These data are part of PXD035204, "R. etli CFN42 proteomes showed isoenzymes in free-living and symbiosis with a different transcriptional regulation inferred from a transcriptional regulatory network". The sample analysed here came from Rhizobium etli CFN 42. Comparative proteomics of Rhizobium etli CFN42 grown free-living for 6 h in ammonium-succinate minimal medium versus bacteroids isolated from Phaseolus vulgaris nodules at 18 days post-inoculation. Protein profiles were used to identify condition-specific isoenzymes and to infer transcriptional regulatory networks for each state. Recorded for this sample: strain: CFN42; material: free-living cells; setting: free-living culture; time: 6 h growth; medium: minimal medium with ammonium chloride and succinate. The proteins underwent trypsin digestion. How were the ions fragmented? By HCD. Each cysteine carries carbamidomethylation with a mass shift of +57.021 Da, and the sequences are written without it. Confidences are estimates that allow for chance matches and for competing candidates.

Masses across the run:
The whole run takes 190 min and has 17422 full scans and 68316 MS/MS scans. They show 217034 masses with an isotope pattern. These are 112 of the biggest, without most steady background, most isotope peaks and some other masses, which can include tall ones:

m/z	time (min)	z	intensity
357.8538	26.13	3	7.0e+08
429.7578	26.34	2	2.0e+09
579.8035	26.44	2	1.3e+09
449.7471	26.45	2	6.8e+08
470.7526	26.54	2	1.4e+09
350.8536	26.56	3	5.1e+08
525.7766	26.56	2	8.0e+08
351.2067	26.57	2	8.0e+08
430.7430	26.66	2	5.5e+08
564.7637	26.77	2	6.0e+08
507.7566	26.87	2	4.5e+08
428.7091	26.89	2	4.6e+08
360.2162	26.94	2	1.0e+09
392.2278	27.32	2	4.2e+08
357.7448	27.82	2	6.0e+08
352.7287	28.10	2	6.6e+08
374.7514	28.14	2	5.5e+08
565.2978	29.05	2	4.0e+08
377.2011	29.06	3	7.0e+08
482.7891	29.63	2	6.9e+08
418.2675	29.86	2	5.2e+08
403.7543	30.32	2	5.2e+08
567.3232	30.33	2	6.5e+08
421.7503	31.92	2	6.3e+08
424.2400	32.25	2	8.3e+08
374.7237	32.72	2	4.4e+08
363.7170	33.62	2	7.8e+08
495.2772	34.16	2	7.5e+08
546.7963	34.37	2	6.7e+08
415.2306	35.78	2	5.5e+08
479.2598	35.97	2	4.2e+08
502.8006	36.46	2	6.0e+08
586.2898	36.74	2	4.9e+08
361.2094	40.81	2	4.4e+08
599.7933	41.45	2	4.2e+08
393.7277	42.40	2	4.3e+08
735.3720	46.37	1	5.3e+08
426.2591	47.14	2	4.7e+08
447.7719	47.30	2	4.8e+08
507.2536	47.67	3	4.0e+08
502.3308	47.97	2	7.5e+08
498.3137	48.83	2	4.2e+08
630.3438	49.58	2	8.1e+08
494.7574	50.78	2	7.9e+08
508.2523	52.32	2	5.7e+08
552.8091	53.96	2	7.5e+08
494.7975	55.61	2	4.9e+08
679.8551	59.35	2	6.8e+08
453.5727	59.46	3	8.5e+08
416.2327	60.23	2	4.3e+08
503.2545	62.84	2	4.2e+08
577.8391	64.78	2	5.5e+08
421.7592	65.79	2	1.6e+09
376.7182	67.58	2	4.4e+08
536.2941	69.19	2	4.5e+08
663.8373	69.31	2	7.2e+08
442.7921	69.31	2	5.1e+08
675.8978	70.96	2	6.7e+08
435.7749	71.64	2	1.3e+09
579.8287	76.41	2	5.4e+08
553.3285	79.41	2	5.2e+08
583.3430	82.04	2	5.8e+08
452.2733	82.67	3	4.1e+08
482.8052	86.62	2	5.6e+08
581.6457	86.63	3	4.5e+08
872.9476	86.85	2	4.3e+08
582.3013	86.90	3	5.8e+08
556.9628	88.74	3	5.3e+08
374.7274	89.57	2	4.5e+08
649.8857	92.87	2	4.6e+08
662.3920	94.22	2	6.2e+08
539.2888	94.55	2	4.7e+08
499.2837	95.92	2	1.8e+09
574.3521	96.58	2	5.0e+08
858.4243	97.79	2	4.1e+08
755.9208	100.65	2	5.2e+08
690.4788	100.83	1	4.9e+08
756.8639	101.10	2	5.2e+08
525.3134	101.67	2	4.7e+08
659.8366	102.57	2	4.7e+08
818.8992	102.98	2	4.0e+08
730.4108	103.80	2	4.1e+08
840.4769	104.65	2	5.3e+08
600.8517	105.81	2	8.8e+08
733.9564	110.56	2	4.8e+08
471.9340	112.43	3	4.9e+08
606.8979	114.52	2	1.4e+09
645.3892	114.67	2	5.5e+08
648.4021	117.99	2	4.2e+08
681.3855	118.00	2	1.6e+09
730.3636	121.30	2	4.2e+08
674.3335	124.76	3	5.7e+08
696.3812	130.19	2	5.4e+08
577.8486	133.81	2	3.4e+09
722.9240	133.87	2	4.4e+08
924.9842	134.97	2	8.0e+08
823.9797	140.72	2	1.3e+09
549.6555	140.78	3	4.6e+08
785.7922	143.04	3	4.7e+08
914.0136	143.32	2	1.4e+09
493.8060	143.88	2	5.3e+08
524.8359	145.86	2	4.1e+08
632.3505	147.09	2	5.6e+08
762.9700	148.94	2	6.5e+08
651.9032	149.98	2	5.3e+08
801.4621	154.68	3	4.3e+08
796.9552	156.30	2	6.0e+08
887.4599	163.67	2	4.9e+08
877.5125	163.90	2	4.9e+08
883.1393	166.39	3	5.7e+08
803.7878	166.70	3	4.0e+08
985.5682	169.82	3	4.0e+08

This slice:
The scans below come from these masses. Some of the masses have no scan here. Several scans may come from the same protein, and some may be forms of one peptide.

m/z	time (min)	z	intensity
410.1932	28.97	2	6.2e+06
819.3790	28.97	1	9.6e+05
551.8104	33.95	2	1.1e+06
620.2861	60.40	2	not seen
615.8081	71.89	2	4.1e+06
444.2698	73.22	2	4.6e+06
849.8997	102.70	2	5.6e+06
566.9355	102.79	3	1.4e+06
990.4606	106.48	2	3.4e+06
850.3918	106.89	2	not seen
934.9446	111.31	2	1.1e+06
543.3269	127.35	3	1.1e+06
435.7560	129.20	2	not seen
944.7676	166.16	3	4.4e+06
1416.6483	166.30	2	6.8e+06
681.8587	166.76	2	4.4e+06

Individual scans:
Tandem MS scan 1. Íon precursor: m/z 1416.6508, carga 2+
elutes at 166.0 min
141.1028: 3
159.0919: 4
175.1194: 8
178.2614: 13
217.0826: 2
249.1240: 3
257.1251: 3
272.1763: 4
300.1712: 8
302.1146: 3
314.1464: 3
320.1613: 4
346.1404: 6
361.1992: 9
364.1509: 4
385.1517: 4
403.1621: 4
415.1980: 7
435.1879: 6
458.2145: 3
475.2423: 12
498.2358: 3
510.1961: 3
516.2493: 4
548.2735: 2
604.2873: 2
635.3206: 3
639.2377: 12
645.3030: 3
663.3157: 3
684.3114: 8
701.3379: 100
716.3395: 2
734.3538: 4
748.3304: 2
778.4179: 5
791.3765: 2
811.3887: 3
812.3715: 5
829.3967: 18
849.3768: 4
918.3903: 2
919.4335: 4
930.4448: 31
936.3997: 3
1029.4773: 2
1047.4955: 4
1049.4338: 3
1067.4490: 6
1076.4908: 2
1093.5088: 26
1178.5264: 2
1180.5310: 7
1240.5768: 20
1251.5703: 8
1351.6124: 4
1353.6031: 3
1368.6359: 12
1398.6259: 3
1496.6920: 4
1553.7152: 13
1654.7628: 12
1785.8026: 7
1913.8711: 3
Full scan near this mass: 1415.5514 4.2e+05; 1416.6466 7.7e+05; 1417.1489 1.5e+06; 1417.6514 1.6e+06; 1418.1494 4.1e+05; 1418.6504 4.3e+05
Leading candidate: LWDTFAGQQMTGQQFYTQPENWR
Conf.: very high, 99%
From: Tol-Pal system protein TolB (tolB, Q2K4L8)
Peaks accounted for: 175.1194 -> y1 +R; 361.1992 -> y2 +W; 475.2423 -> y3 +N; 604.2873 -> y4 +E; 701.3379 -> y5 +P; 829.3967 -> y6 +Q; 930.4448 -> y7 +T; 1093.5088 -> y8 +Y; 1240.5768 -> y9 +F; 1368.6359 -> y10 +Q; 1496.6920 -> y11 +Q; 1553.7152 -> y12 +G; 1654.7628 -> y13 +T; 1785.8026 -> y14 +M; 1913.8711 -> y15 +Q; 300.1712 -> b2 +LW; 415.1980 -> b3 +D; 516.2493 -> b4 +T; 663.3157 -> b5 +F; 734.3538 -> b6 +A; 791.3765 -> b7 +G; 919.4335 -> b8 +Q; 1047.4955 -> b9 +Q; 1178.5264 -> b10 +M; 458.2145 -> y3-17; 684.3114 -> y5-17; 811.3887 -> y6-18; 812.3715 -> y6-17; 1076.4908 -> y8-17; 1351.6124 -> y10-17; 498.2358 -> b4-18; 645.3030 -> b5-18; 716.3395 -> b6-18; 1029.4773 -> b9-18; 272.1763 -> a2; 635.3206 -> a5; 217.0826 -> int(DT); 249.1240 -> int(TF); 257.1251 -> int(QQ); 302.1146 -> int(WD); 314.1464 -> int(GQQ); 320.1613 -> int(TFA); 346.1404 -> int(DTF-18); 364.1509 -> int(DTF); 385.1517 -> int(WDT-18); 403.1621 -> int(WDT); 435.1879 -> int(DTFA); 159.0919 -> imm. W

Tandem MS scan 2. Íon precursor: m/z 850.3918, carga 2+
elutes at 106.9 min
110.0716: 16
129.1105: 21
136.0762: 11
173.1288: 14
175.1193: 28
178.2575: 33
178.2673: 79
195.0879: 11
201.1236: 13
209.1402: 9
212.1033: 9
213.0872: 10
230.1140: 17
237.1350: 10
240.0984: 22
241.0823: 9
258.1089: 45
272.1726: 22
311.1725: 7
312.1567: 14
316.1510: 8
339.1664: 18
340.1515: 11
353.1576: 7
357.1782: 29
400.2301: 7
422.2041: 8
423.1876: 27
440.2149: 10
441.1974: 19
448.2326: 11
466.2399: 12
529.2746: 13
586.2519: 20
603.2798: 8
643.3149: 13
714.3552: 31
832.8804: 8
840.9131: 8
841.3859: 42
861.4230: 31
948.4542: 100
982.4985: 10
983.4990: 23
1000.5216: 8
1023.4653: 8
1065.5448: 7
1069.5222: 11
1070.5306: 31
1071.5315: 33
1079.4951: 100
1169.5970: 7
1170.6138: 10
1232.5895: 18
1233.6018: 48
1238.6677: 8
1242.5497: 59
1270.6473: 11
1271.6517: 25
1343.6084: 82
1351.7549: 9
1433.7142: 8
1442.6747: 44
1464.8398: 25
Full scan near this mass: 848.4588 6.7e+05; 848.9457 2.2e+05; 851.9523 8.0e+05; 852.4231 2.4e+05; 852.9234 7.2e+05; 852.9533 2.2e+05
Leading candidate: QEVTYMSFANQ[+0.9840]QPR
Conf.: high, 90%
From: Tol-Pal system protein TolB (tolB, Q2K4L8)
Peaks accounted for: 175.1193 -> y1 +R; 272.1726 -> y2 +P; 400.2301 -> y3 +Q; 529.2746 -> y4 +Q[+0.9840]; 643.3149 -> y5 +N; 714.3552 -> y6 +A; 861.4230 -> y7 +F; 948.4542 -> y8 +S; 1079.4951 -> y9 +M; 1242.5497 -> y10 +Y; 1343.6084 -> y11 +T; 1442.6747 -> y12 +V; 258.1089 -> b2 +QE; 357.1782 -> b3 +V; 240.0984 -> b2-18; 241.0823 -> b2-17; 339.1664 -> b3-18; 340.1515 -> b3-17; 440.2149 -> b4-18; 441.1974 -> b4-17; 603.2798 -> b5-18; 230.1140 -> a2; 841.3859 -> parent-18^2+; 173.1288 -> int(VT-28); 201.1236 -> int(VT); 136.0762 -> imm. Y

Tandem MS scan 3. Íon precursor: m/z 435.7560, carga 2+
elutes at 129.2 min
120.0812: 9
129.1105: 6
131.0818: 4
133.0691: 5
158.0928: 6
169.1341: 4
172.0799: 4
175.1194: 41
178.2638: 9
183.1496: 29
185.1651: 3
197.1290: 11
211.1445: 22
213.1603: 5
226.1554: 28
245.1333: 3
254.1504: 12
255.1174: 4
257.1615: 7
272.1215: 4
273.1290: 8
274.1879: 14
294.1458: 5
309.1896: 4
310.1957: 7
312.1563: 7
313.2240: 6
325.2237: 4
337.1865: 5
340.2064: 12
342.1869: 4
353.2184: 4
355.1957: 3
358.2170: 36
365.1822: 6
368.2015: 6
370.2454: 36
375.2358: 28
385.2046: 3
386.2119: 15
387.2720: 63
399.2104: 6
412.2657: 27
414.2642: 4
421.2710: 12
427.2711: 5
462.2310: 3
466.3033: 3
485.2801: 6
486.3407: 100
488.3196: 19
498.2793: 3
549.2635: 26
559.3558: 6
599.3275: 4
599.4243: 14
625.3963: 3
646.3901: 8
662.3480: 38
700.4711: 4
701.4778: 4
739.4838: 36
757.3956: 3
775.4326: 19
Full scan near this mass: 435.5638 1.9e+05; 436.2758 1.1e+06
Leading candidate: [-17.0265]-QISAISIR
Conf.: high, 95%
Other candidates: [-17.0265]-QLSALSLR - very low, 5%
From: Purine nucleoside phosphorylase (RHE_CH03020, Q2K5U9)
Peaks accounted for under the best match: 175.1194 -> y1 +R; 375.2358 -> y3 +SI; 488.3196 -> y4 +I; 559.3558 -> y5 +A; 646.3901 -> y6 +S; 312.1563 -> b3 +[-17.0265]-QIS; 158.0928 -> y1-17; 294.1458 -> b3-18; 365.1822 -> b4-18; 197.1290 -> a2

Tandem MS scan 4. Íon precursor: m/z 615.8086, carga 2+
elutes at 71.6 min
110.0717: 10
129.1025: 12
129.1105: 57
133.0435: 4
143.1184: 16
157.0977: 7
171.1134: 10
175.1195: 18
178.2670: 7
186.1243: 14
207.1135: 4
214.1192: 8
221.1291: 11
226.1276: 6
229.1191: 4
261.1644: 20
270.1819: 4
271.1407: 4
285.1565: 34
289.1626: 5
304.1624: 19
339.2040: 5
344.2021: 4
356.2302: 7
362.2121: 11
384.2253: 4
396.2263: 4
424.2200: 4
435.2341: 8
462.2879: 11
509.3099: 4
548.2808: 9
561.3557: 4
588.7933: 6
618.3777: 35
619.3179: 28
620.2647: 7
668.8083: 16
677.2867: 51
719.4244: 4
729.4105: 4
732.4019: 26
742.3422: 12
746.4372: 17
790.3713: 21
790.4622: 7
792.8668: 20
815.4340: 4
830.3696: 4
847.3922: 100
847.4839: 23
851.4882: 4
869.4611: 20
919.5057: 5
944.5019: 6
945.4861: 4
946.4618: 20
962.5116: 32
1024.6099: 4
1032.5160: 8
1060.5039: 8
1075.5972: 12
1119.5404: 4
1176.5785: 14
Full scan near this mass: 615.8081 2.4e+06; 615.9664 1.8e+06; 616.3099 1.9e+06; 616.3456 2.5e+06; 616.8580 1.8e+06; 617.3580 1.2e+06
Leading candidate: GLNVGLGSNDER
Conf.: very high, 99%
From: Purine nucleoside phosphorylase (RHE_CH03020, Q2K5U9)
Peaks accounted for: 175.1195 -> y1 +R; 304.1624 -> y2 +E; 620.2647 -> y5 +SND; 677.2867 -> y6 +G; 790.3713 -> y7 +L; 847.3922 -> y8 +G; 946.4618 -> y9 +V; 1060.5039 -> y10 +N; 171.1134 -> b2 +GL; 285.1565 -> b3 +N; 384.2253 -> b4 +V; 830.3696 -> y8-17; 424.2200 -> b5-17; 143.1184 -> a2; 356.2302 -> a4; 270.1819 -> int(VGL); 271.1407 -> int(NVG)

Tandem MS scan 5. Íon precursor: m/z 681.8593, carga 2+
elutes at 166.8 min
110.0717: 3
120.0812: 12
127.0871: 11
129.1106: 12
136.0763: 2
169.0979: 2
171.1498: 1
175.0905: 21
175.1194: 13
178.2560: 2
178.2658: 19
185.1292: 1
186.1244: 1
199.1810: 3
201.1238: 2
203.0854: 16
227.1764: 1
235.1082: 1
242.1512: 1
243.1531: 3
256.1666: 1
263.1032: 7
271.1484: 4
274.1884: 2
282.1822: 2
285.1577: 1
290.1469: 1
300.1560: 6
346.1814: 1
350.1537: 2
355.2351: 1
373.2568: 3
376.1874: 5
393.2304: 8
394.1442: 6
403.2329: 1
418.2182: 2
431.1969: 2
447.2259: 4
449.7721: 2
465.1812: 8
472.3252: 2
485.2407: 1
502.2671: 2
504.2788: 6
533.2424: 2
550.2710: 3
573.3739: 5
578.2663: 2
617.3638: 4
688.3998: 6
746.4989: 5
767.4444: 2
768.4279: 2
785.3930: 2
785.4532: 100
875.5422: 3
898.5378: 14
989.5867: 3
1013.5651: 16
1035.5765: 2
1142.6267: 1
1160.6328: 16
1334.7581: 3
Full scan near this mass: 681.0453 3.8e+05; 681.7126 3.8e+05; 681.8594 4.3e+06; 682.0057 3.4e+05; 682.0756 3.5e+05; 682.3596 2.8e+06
Leading candidate: AMFDLPALTIDR
Conf.: very high, 99%
From: Purine nucleoside phosphorylase (RHE_CH03020, Q2K5U9)
Peaks accounted for: 175.1194 -> y1 +R; 290.1469 -> y2 +D; 403.2329 -> y3 +I; 504.2788 -> y4 +T; 617.3638 -> y5 +L; 688.3998 -> y6 +A; 785.4532 -> y7 +P; 393.2304 -> y7^2+; 898.5378 -> y8 +L; 449.7721 -> y8^2+; 1013.5651 -> y9 +D; 1160.6328 -> y10 +F; 203.0854 -> b2 +AM; 350.1537 -> b3 +F; 465.1812 -> b4 +D; 578.2663 -> b5 +L; 767.4444 -> y7-18; 768.4279 -> y7-17; 1142.6267 -> y10-18; 175.0905 -> a2; 550.2710 -> a5; 169.0979 -> int(PA); 185.1292 -> int(AL); 235.1082 -> int(FD-28); 263.1032 -> int(FD); 282.1822 -> int(LPA); 376.1874 -> int(FDL); 394.1442 -> int(MFD); 120.0812 -> imm. F

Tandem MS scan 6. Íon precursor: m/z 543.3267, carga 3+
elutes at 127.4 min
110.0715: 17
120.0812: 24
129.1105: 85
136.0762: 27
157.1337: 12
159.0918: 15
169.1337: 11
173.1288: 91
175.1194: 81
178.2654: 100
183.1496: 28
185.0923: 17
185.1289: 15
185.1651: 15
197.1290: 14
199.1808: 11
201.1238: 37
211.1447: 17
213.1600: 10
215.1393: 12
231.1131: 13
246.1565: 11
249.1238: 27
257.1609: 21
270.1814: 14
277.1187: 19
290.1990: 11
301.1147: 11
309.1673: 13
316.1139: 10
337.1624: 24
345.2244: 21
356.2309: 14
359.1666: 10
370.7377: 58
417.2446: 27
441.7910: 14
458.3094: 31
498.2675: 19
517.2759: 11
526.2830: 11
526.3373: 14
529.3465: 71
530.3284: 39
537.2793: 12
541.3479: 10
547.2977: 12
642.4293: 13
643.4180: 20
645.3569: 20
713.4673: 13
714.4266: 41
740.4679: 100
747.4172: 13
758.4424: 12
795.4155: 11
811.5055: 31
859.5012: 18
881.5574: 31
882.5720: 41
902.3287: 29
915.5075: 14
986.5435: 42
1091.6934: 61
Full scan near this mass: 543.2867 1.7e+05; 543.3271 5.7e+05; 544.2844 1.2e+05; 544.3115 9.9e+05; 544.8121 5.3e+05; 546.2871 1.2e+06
Leading candidate: SLAAGHPLPAAIALVAR
Conf.: very high, 99%
From: TadB pilus assembly protein (RHE_PE00314, Q2K0V4)
Peaks accounted for: 175.1194 -> y1 +R; 246.1565 -> y2 +A; 345.2244 -> y3 +V; 458.3094 -> y4 +L; 529.3465 -> y5 +A; 642.4293 -> y6 +I; 713.4673 -> y7 +A; 881.5574 -> y9 +PA; 1091.6934 -> y11 +PL; 714.4266 -> y15^2+; 201.1238 -> b2 +SL; 537.2793 -> b6; 747.4172 -> b8 +PL; 915.5075 -> b10 +PA; 986.5435 -> b11 +A; 173.1288 -> a2; 337.1624 -> int(AAGH); 110.0715 -> imm. H
Another precursor seems to contribute: EFAPLIIER, 2+, precursor 544.31. Ions: 277.1187 -> b2; 417.2446 -> y3; 530.3284 -> y4; 643.4180 -> y5; 740.4679 -> y6; 811.5055 -> y7

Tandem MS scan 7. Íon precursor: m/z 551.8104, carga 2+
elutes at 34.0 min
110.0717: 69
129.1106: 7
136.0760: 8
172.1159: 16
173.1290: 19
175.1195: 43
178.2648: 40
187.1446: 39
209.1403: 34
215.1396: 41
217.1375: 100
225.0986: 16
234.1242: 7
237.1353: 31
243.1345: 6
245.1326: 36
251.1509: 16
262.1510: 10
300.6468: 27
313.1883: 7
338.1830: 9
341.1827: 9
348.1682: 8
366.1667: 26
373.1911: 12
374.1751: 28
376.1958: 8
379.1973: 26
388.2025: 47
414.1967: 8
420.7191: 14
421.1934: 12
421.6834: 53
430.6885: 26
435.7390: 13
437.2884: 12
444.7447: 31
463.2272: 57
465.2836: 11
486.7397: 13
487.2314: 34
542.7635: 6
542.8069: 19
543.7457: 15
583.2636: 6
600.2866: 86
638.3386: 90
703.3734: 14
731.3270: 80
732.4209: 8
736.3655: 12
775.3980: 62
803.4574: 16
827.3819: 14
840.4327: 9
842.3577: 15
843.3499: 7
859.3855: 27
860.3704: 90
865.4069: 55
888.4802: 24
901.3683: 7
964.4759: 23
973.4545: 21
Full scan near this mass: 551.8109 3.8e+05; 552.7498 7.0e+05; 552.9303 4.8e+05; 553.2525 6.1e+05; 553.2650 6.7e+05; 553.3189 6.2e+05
Leading candidate: TLLHSPAAHR
Conf.: moderate, 65%
From: Transmembrane protein (RHE_CH03367, Q2K4V6), if the peptide is right
Peaks accounted for: 175.1195 -> y1 +R; 638.3386 -> y6; 775.3980 -> y7 +H; 388.2025 -> y7^2+; 888.4802 -> y8 +L; 444.7447 -> y8^2+; 215.1396 -> b2 +TL; 465.2836 -> b4 +LH; 379.1973 -> y7-18^2+; 435.7390 -> y8-18^2+; 187.1446 -> a2; 437.2884 -> a4; 542.8069 -> parent-18^2+; 338.1830 -> int(LHS); 110.0717 -> imm. H
Another precursor seems to contribute: MLQMHSNSR, 2+, precursor 552.26. Ions: 245.1326 -> b2; 262.1510 -> y2; 373.1911 -> b3; 376.1958 -> y3; 463.2272 -> y4; 600.2866 -> y5; 731.3270 -> y6; 859.3855 -> y7

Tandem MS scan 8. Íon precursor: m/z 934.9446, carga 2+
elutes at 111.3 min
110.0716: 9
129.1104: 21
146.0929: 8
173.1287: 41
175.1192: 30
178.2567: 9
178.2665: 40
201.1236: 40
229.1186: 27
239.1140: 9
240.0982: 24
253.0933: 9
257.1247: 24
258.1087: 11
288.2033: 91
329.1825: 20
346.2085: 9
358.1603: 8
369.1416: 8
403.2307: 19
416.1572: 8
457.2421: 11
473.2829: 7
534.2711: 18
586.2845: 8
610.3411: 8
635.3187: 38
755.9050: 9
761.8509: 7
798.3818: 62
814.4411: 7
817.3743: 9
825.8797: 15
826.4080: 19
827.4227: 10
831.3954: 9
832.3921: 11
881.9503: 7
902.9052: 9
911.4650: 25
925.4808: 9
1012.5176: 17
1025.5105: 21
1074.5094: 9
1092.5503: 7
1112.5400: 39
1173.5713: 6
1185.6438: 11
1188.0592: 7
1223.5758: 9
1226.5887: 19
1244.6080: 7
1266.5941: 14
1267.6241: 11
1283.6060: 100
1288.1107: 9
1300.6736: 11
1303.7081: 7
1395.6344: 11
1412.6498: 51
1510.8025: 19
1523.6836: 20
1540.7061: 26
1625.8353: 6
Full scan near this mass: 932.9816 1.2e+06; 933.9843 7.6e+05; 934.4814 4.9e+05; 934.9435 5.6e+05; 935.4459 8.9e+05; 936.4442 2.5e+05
Leading candidate: SLQQEGNSNIYTMDLR
Conf.: very high, 99%
From: Tol-Pal system protein TolB (tolB, Q2K4L8)
Peaks accounted for: 175.1192 -> y1 +R; 288.2033 -> y2 +L; 403.2307 -> y3 +D; 534.2711 -> y4 +M; 635.3187 -> y5 +T; 798.3818 -> y6 +Y; 911.4650 -> y7 +I; 1025.5105 -> y8 +N; 1112.5400 -> y9 +S; 1226.5887 -> y10 +N; 1283.6060 -> y11 +G; 1412.6498 -> y12 +E; 1540.7061 -> y13 +Q; 201.1236 -> b2 +SL; 329.1825 -> b3 +Q; 457.2421 -> b4 +Q; 586.2845 -> b5 +E; 1395.6344 -> y12-17; 1523.6836 -> y13-17; 761.8509 -> y13-18^2+; 825.8797 -> y14-18^2+; 173.1287 -> a2; 229.1186 -> int(DL); 240.0982 -> int(QE-18); 257.1247 -> int(QQ); 258.1087 -> int(QE)

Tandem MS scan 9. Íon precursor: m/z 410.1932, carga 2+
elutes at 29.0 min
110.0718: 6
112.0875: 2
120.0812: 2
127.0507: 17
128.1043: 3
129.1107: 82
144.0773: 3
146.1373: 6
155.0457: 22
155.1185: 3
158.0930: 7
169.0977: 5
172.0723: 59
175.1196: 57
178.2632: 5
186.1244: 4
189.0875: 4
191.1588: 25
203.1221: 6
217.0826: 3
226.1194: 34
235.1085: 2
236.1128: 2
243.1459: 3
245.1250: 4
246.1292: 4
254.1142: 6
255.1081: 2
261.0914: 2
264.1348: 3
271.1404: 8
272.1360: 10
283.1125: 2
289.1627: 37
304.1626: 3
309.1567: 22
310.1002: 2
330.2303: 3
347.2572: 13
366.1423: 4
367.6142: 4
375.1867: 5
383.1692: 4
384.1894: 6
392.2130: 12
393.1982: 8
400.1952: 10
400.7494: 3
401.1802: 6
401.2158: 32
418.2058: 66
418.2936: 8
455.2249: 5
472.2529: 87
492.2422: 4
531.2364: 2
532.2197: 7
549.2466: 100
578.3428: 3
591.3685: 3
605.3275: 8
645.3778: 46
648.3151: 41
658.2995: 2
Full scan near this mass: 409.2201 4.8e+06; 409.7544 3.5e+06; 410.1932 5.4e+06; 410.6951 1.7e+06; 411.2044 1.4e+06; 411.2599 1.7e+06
Leading candidate: GNVMENR
Conf.: very high, 99%
From: Purine nucleoside phosphorylase (RHE_CH03020, Q2K5U9)
Peaks accounted for: 175.1196 -> y1 +R; 289.1627 -> y2 +N; 418.2058 -> y3 +E; 549.2466 -> y4 +M; 648.3151 -> y5 +V; 172.0723 -> b2 +GN; 271.1404 -> b3 +V; 158.0930 -> y1-17; 272.1360 -> y2-17; 400.1952 -> y3-18; 531.2364 -> y4-18; 532.2197 -> y4-17; 155.0457 -> b2-17; 254.1142 -> b3-17; 144.0773 -> a2; 243.1459 -> a3; 261.0914 -> int(ME); 112.0875 -> imm. R-17

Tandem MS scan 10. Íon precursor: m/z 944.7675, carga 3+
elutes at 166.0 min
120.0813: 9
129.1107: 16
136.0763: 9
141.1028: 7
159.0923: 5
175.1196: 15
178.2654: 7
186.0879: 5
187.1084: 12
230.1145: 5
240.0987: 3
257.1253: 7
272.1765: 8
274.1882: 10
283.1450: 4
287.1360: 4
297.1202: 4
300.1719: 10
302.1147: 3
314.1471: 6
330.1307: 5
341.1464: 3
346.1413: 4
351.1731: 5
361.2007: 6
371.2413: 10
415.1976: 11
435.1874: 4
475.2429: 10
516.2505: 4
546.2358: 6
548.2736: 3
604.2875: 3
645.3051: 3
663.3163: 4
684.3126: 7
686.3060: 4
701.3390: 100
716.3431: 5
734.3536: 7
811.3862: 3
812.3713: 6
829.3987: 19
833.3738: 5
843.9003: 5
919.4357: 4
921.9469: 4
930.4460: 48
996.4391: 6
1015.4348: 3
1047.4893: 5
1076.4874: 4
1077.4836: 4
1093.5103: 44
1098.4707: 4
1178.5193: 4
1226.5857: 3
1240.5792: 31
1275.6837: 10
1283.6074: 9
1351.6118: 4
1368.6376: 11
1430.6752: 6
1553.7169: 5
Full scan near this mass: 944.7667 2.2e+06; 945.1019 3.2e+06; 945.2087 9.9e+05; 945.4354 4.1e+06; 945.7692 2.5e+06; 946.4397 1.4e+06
Same neutral mass as scan 1, in a different charge state and at about the same time. The peaks in common include that scan's y4, y5, y6, y7, y8, y9, y10 and y12.
Leading candidate: LWDTFAGQQMTGQQFYTQPENWR
Conf.: very high, 99%
From: Tol-Pal system protein TolB (tolB, Q2K4L8)
Peaks accounted for: 175.1196 -> y1 +R; 361.2007 -> y2 +W; 475.2429 -> y3 +N; 604.2875 -> y4 +E; 701.3390 -> y5 +P; 351.1731 -> y5^2+; 829.3987 -> y6 +Q; 930.4460 -> y7 +T; 1093.5103 -> y8 +Y; 1240.5792 -> y9 +F; 1368.6376 -> y10 +Q; 1553.7169 -> y12 +GQ; 300.1719 -> b2 +LW; 415.1976 -> b3 +D; 516.2505 -> b4 +T; 663.3163 -> b5 +F; 734.3536 -> b6 +A; 919.4357 -> b8 +GQ; 1047.4893 -> b9 +Q; 684.3126 -> y5-17; 811.3862 -> y6-18; 812.3713 -> y6-17; 1076.4874 -> y8-17; 1351.6118 -> y10-17; 645.3051 -> b5-18; 716.3431 -> b6-18; 272.1765 -> a2; 186.0879 -> int(GQ); 230.1145 -> int(TQ); 257.1253 -> int(QQ); 287.1360 -> int(TGQ); 302.1147 -> int(WD); 314.1471 -> int(GQQ); 341.1464 -> int(PEN); 435.1874 -> int(DTFA); 120.0813 -> imm. F; 136.0763 -> imm. Y; 159.0923 -> imm. W; 1077.4836 -> y8-17 isotope

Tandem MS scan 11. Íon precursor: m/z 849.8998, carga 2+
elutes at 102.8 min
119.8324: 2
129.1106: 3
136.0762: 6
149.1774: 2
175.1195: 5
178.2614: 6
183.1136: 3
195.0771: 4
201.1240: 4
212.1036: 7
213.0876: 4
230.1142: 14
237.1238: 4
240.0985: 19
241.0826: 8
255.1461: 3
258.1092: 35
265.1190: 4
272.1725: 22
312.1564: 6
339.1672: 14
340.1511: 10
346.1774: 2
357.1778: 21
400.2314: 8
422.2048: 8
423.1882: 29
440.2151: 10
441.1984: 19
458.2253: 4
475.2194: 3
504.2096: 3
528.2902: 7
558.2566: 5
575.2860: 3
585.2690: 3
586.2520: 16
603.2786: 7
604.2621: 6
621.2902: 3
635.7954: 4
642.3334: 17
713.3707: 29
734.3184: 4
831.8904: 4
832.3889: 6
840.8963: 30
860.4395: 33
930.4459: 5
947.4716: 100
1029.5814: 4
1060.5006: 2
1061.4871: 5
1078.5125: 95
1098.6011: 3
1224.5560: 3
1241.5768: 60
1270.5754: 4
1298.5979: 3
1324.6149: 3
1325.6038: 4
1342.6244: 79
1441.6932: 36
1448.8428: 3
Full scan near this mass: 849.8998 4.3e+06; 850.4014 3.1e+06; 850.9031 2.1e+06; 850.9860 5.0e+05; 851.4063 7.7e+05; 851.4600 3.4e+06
Relative to scan 2, the neutral mass is about 0.98 Da lighter. The peaks in common include that scan's b2, b3, y1, y2 and y3. Moved by the same mass: that scan's y4 to 528.2902, y5 to 642.3334, y6 to 713.3707, y7 to 860.4395, y8 to 947.4716.
Leading candidate: QEVTYMSFANQQPR
Conf.: very high, 99%
From: Tol-Pal system protein TolB (tolB, Q2K4L8)
Peaks accounted for: 175.1195 -> y1 +R; 272.1725 -> y2 +P; 400.2314 -> y3 +Q; 528.2902 -> y4 +Q; 642.3334 -> y5 +N; 713.3707 -> y6 +A; 860.4395 -> y7 +F; 947.4716 -> y8 +S; 1078.5125 -> y9 +M; 1241.5768 -> y10 +Y; 1342.6244 -> y11 +T; 1441.6932 -> y12 +V; 258.1092 -> b2 +QE; 357.1778 -> b3 +V; 458.2253 -> b4 +T; 621.2902 -> b5 +Y; 255.1461 -> y2-17; 930.4459 -> y8-17; 1060.5006 -> y9-18; 1061.4871 -> y9-17; 1224.5560 -> y10-17; 1324.6149 -> y11-18; 1325.6038 -> y11-17; 240.0985 -> b2-18; 241.0826 -> b2-17; 339.1672 -> b3-18; 340.1511 -> b3-17; 440.2151 -> b4-18; 441.1984 -> b4-17; 603.2786 -> b5-18; 604.2621 -> b5-17; 734.3184 -> b6-18; 230.1142 -> a2; 840.8963 -> parent-18^2+; 183.1136 -> int(VT-18); 201.1240 -> int(VT); 237.1238 -> int(TY-28); 265.1190 -> int(TY); 136.0762 -> imm. Y

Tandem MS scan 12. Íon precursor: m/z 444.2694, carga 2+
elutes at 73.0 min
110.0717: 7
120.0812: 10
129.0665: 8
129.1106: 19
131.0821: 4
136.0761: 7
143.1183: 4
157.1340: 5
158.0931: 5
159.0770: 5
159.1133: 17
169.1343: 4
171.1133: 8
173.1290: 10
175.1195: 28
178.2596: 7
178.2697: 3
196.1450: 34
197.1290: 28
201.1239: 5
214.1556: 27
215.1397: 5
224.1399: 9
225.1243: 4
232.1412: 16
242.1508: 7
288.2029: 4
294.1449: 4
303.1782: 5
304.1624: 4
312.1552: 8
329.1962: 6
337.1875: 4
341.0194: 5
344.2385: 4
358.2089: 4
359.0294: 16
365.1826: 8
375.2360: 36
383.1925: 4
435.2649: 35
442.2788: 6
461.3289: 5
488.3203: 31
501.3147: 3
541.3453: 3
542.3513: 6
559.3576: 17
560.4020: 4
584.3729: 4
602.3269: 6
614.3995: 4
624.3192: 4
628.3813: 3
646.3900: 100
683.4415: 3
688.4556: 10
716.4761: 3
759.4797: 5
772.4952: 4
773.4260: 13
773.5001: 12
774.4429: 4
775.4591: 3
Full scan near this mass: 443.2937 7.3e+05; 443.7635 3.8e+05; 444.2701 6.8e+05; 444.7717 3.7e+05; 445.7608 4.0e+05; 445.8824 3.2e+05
Against scan 3, this peptide measures about 17.03 Da heavier. Recurring here: scan 3's y1, y3, y4, y5 and y6.
Leading candidate: QISAISIR
Conf.: high, 95%
Other candidates: QLSALSLR - very low, 5%
From: Purine nucleoside phosphorylase (RHE_CH03020, Q2K5U9)
Peaks accounted for under the best match: 175.1195 -> y1 +R; 288.2029 -> y2 +I; 375.2360 -> y3 +S; 488.3203 -> y4 +I; 559.3576 -> y5 +A; 646.3900 -> y6 +S; 759.4797 -> y7 +I; 242.1508 -> b2 +QI; 158.0931 -> y1-17; 358.2089 -> y3-17; 541.3453 -> y5-18; 628.3813 -> y6-18; 224.1399 -> b2-18; 225.1243 -> b2-17; 312.1552 -> b3-17; 383.1925 -> b4-17; 214.1556 -> a2; 435.2649 -> parent-18^2+; 131.0821 -> int(SA-28); 159.0770 -> int(SA); 173.1290 -> int(IS-28); 201.1239 -> int(IS)

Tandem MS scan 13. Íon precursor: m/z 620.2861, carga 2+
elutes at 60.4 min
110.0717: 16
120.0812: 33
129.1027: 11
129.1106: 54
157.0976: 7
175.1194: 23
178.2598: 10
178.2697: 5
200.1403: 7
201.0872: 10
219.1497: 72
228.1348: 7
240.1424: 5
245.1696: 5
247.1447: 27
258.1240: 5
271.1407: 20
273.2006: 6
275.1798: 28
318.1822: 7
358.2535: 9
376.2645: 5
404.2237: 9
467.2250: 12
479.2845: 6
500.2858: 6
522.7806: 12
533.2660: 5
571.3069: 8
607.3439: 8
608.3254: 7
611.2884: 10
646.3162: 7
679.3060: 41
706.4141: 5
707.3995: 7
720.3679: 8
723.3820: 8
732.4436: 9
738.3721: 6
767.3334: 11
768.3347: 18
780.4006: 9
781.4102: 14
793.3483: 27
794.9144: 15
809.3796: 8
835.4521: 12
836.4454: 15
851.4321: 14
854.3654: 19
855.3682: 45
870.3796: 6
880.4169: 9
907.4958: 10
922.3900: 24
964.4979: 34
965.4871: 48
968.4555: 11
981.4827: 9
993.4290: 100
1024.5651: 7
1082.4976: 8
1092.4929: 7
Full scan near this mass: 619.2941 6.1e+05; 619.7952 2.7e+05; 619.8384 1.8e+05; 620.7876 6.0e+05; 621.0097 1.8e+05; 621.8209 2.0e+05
Leading candidate: FVAENPDYER
Conf.: very high, 99%
From: Purine nucleoside phosphorylase (RHE_CH03020, Q2K5U9)
Peaks accounted for: 175.1194 -> y1 +R; 467.2250 -> y3 +YE; 679.3060 -> y5 +PD; 793.3483 -> y6 +N; 922.3900 -> y7 +E; 993.4290 -> y8 +A; 1092.4929 -> y9 +V; 247.1447 -> b2 +FV; 318.1822 -> b3 +A; 219.1497 -> a2; 120.0812 -> imm. F

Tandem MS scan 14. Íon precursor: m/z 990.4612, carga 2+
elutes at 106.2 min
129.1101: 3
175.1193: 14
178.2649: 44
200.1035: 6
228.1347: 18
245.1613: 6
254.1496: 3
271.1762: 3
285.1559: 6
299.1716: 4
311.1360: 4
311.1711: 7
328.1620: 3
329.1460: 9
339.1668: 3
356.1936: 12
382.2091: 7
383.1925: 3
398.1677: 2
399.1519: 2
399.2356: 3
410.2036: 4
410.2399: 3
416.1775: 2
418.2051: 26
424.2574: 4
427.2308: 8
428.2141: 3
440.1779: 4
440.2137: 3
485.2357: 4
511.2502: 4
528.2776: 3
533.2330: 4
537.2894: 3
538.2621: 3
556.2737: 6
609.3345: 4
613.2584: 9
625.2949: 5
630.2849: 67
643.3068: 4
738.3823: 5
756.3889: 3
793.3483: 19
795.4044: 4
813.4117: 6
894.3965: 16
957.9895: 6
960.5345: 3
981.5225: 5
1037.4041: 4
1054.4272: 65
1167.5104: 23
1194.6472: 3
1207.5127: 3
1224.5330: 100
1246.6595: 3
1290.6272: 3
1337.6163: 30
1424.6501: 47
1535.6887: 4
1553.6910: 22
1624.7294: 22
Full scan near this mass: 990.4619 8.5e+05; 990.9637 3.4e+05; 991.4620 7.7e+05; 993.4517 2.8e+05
Leading candidate: AGVQAESLGICTYPDNER
Conf.: very high, 99%
From: Purine nucleoside phosphorylase (RHE_CH03020, Q2K5U9)
Peaks accounted for: 175.1193 -> y1 +R; 418.2051 -> y3 +NE; 533.2330 -> y4 +D; 630.2849 -> y5 +P; 793.3483 -> y6 +Y; 894.3965 -> y7 +T; 1054.4272 -> y8 +C; 1167.5104 -> y9 +I; 1224.5330 -> y10 +G; 1337.6163 -> y11 +L; 1424.6501 -> y12 +S; 1553.6910 -> y13 +E; 1624.7294 -> y14 +A; 228.1347 -> b3 +AGV; 356.1936 -> b4 +Q; 427.2308 -> b5 +A; 556.2737 -> b6 +E; 643.3068 -> b7 +S; 756.3889 -> b8 +L; 813.4117 -> b9 +G; 613.2584 -> y5-17; 1037.4041 -> y8-17; 1207.5127 -> y10-17; 1535.6887 -> y13-18; 339.1668 -> b4-17; 410.2036 -> b5-17; 538.2621 -> b6-18; 625.2949 -> b7-18; 738.3823 -> b8-18; 795.4044 -> b9-18; 399.2356 -> a5; 528.2776 -> a6; 200.1035 -> int(QA); 285.1559 -> int(GVQ); 299.1716 -> int(VQA); 311.1360 -> int(QAE-18); 329.1460 -> int(QAE); 416.1775 -> int(QAES); 428.2141 -> int(VQAE)

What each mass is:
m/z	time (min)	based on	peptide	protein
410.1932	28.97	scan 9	GNVMENR	Purine nucleoside phosphorylase (Q2K5U9)
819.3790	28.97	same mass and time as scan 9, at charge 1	GNVMENR	Purine nucleoside phosphorylase (Q2K5U9)
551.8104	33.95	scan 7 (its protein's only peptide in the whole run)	TLLHSPAAHR (uncertain)	Transmembrane protein (Q2K4V6), if the peptide is right (rests on one peptide)
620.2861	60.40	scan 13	FVAENPDYER	Purine nucleoside phosphorylase (Q2K5U9)
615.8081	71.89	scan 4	GLNVGLGSNDER	Purine nucleoside phosphorylase (Q2K5U9)
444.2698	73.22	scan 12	QISAISIR	Purine nucleoside phosphorylase (Q2K5U9)
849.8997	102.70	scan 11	QEVTYMSFANQQPR	tolB
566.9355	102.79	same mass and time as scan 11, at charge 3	QEVTYMSFANQQPR	tolB
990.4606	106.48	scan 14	AGVQAESLGICTYPDNER	Purine nucleoside phosphorylase (Q2K5U9)
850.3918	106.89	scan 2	QEVTYMSFANQ[+0.9840]QPR	tolB
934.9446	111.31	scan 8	SLQQEGNSNIYTMDLR	tolB
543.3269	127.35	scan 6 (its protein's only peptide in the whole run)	SLAAGHPLPAAIALVAR	TadB pilus assembly protein (Q2K0V4) (rests on one peptide)
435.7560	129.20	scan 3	[-17.0265]-QISAISIR	Purine nucleoside phosphorylase (Q2K5U9)
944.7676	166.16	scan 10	LWDTFAGQQMTGQQFYTQPENWR	tolB
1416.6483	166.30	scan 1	LWDTFAGQQMTGQQFYTQPENWR	tolB
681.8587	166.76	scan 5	AMFDLPALTIDR	Purine nucleoside phosphorylase (Q2K5U9)

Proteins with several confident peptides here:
- Scans 1, 2, 8, 10 and 11: 3 peptides of Tol-Pal system protein TolB (tolB, Q2K4L8). These scans cover residues 123-145, 216-229 and 265-280 of its 436 residues.
- Scans 3, 4, 5, 9, 12, 13 and 14: 6 peptides of Purine nucleoside phosphorylase (RHE_CH03020, Q2K5U9). These scans cover residues 58-76, 202-211, 222-233, 237-254 and 272-279 of its 281 residues.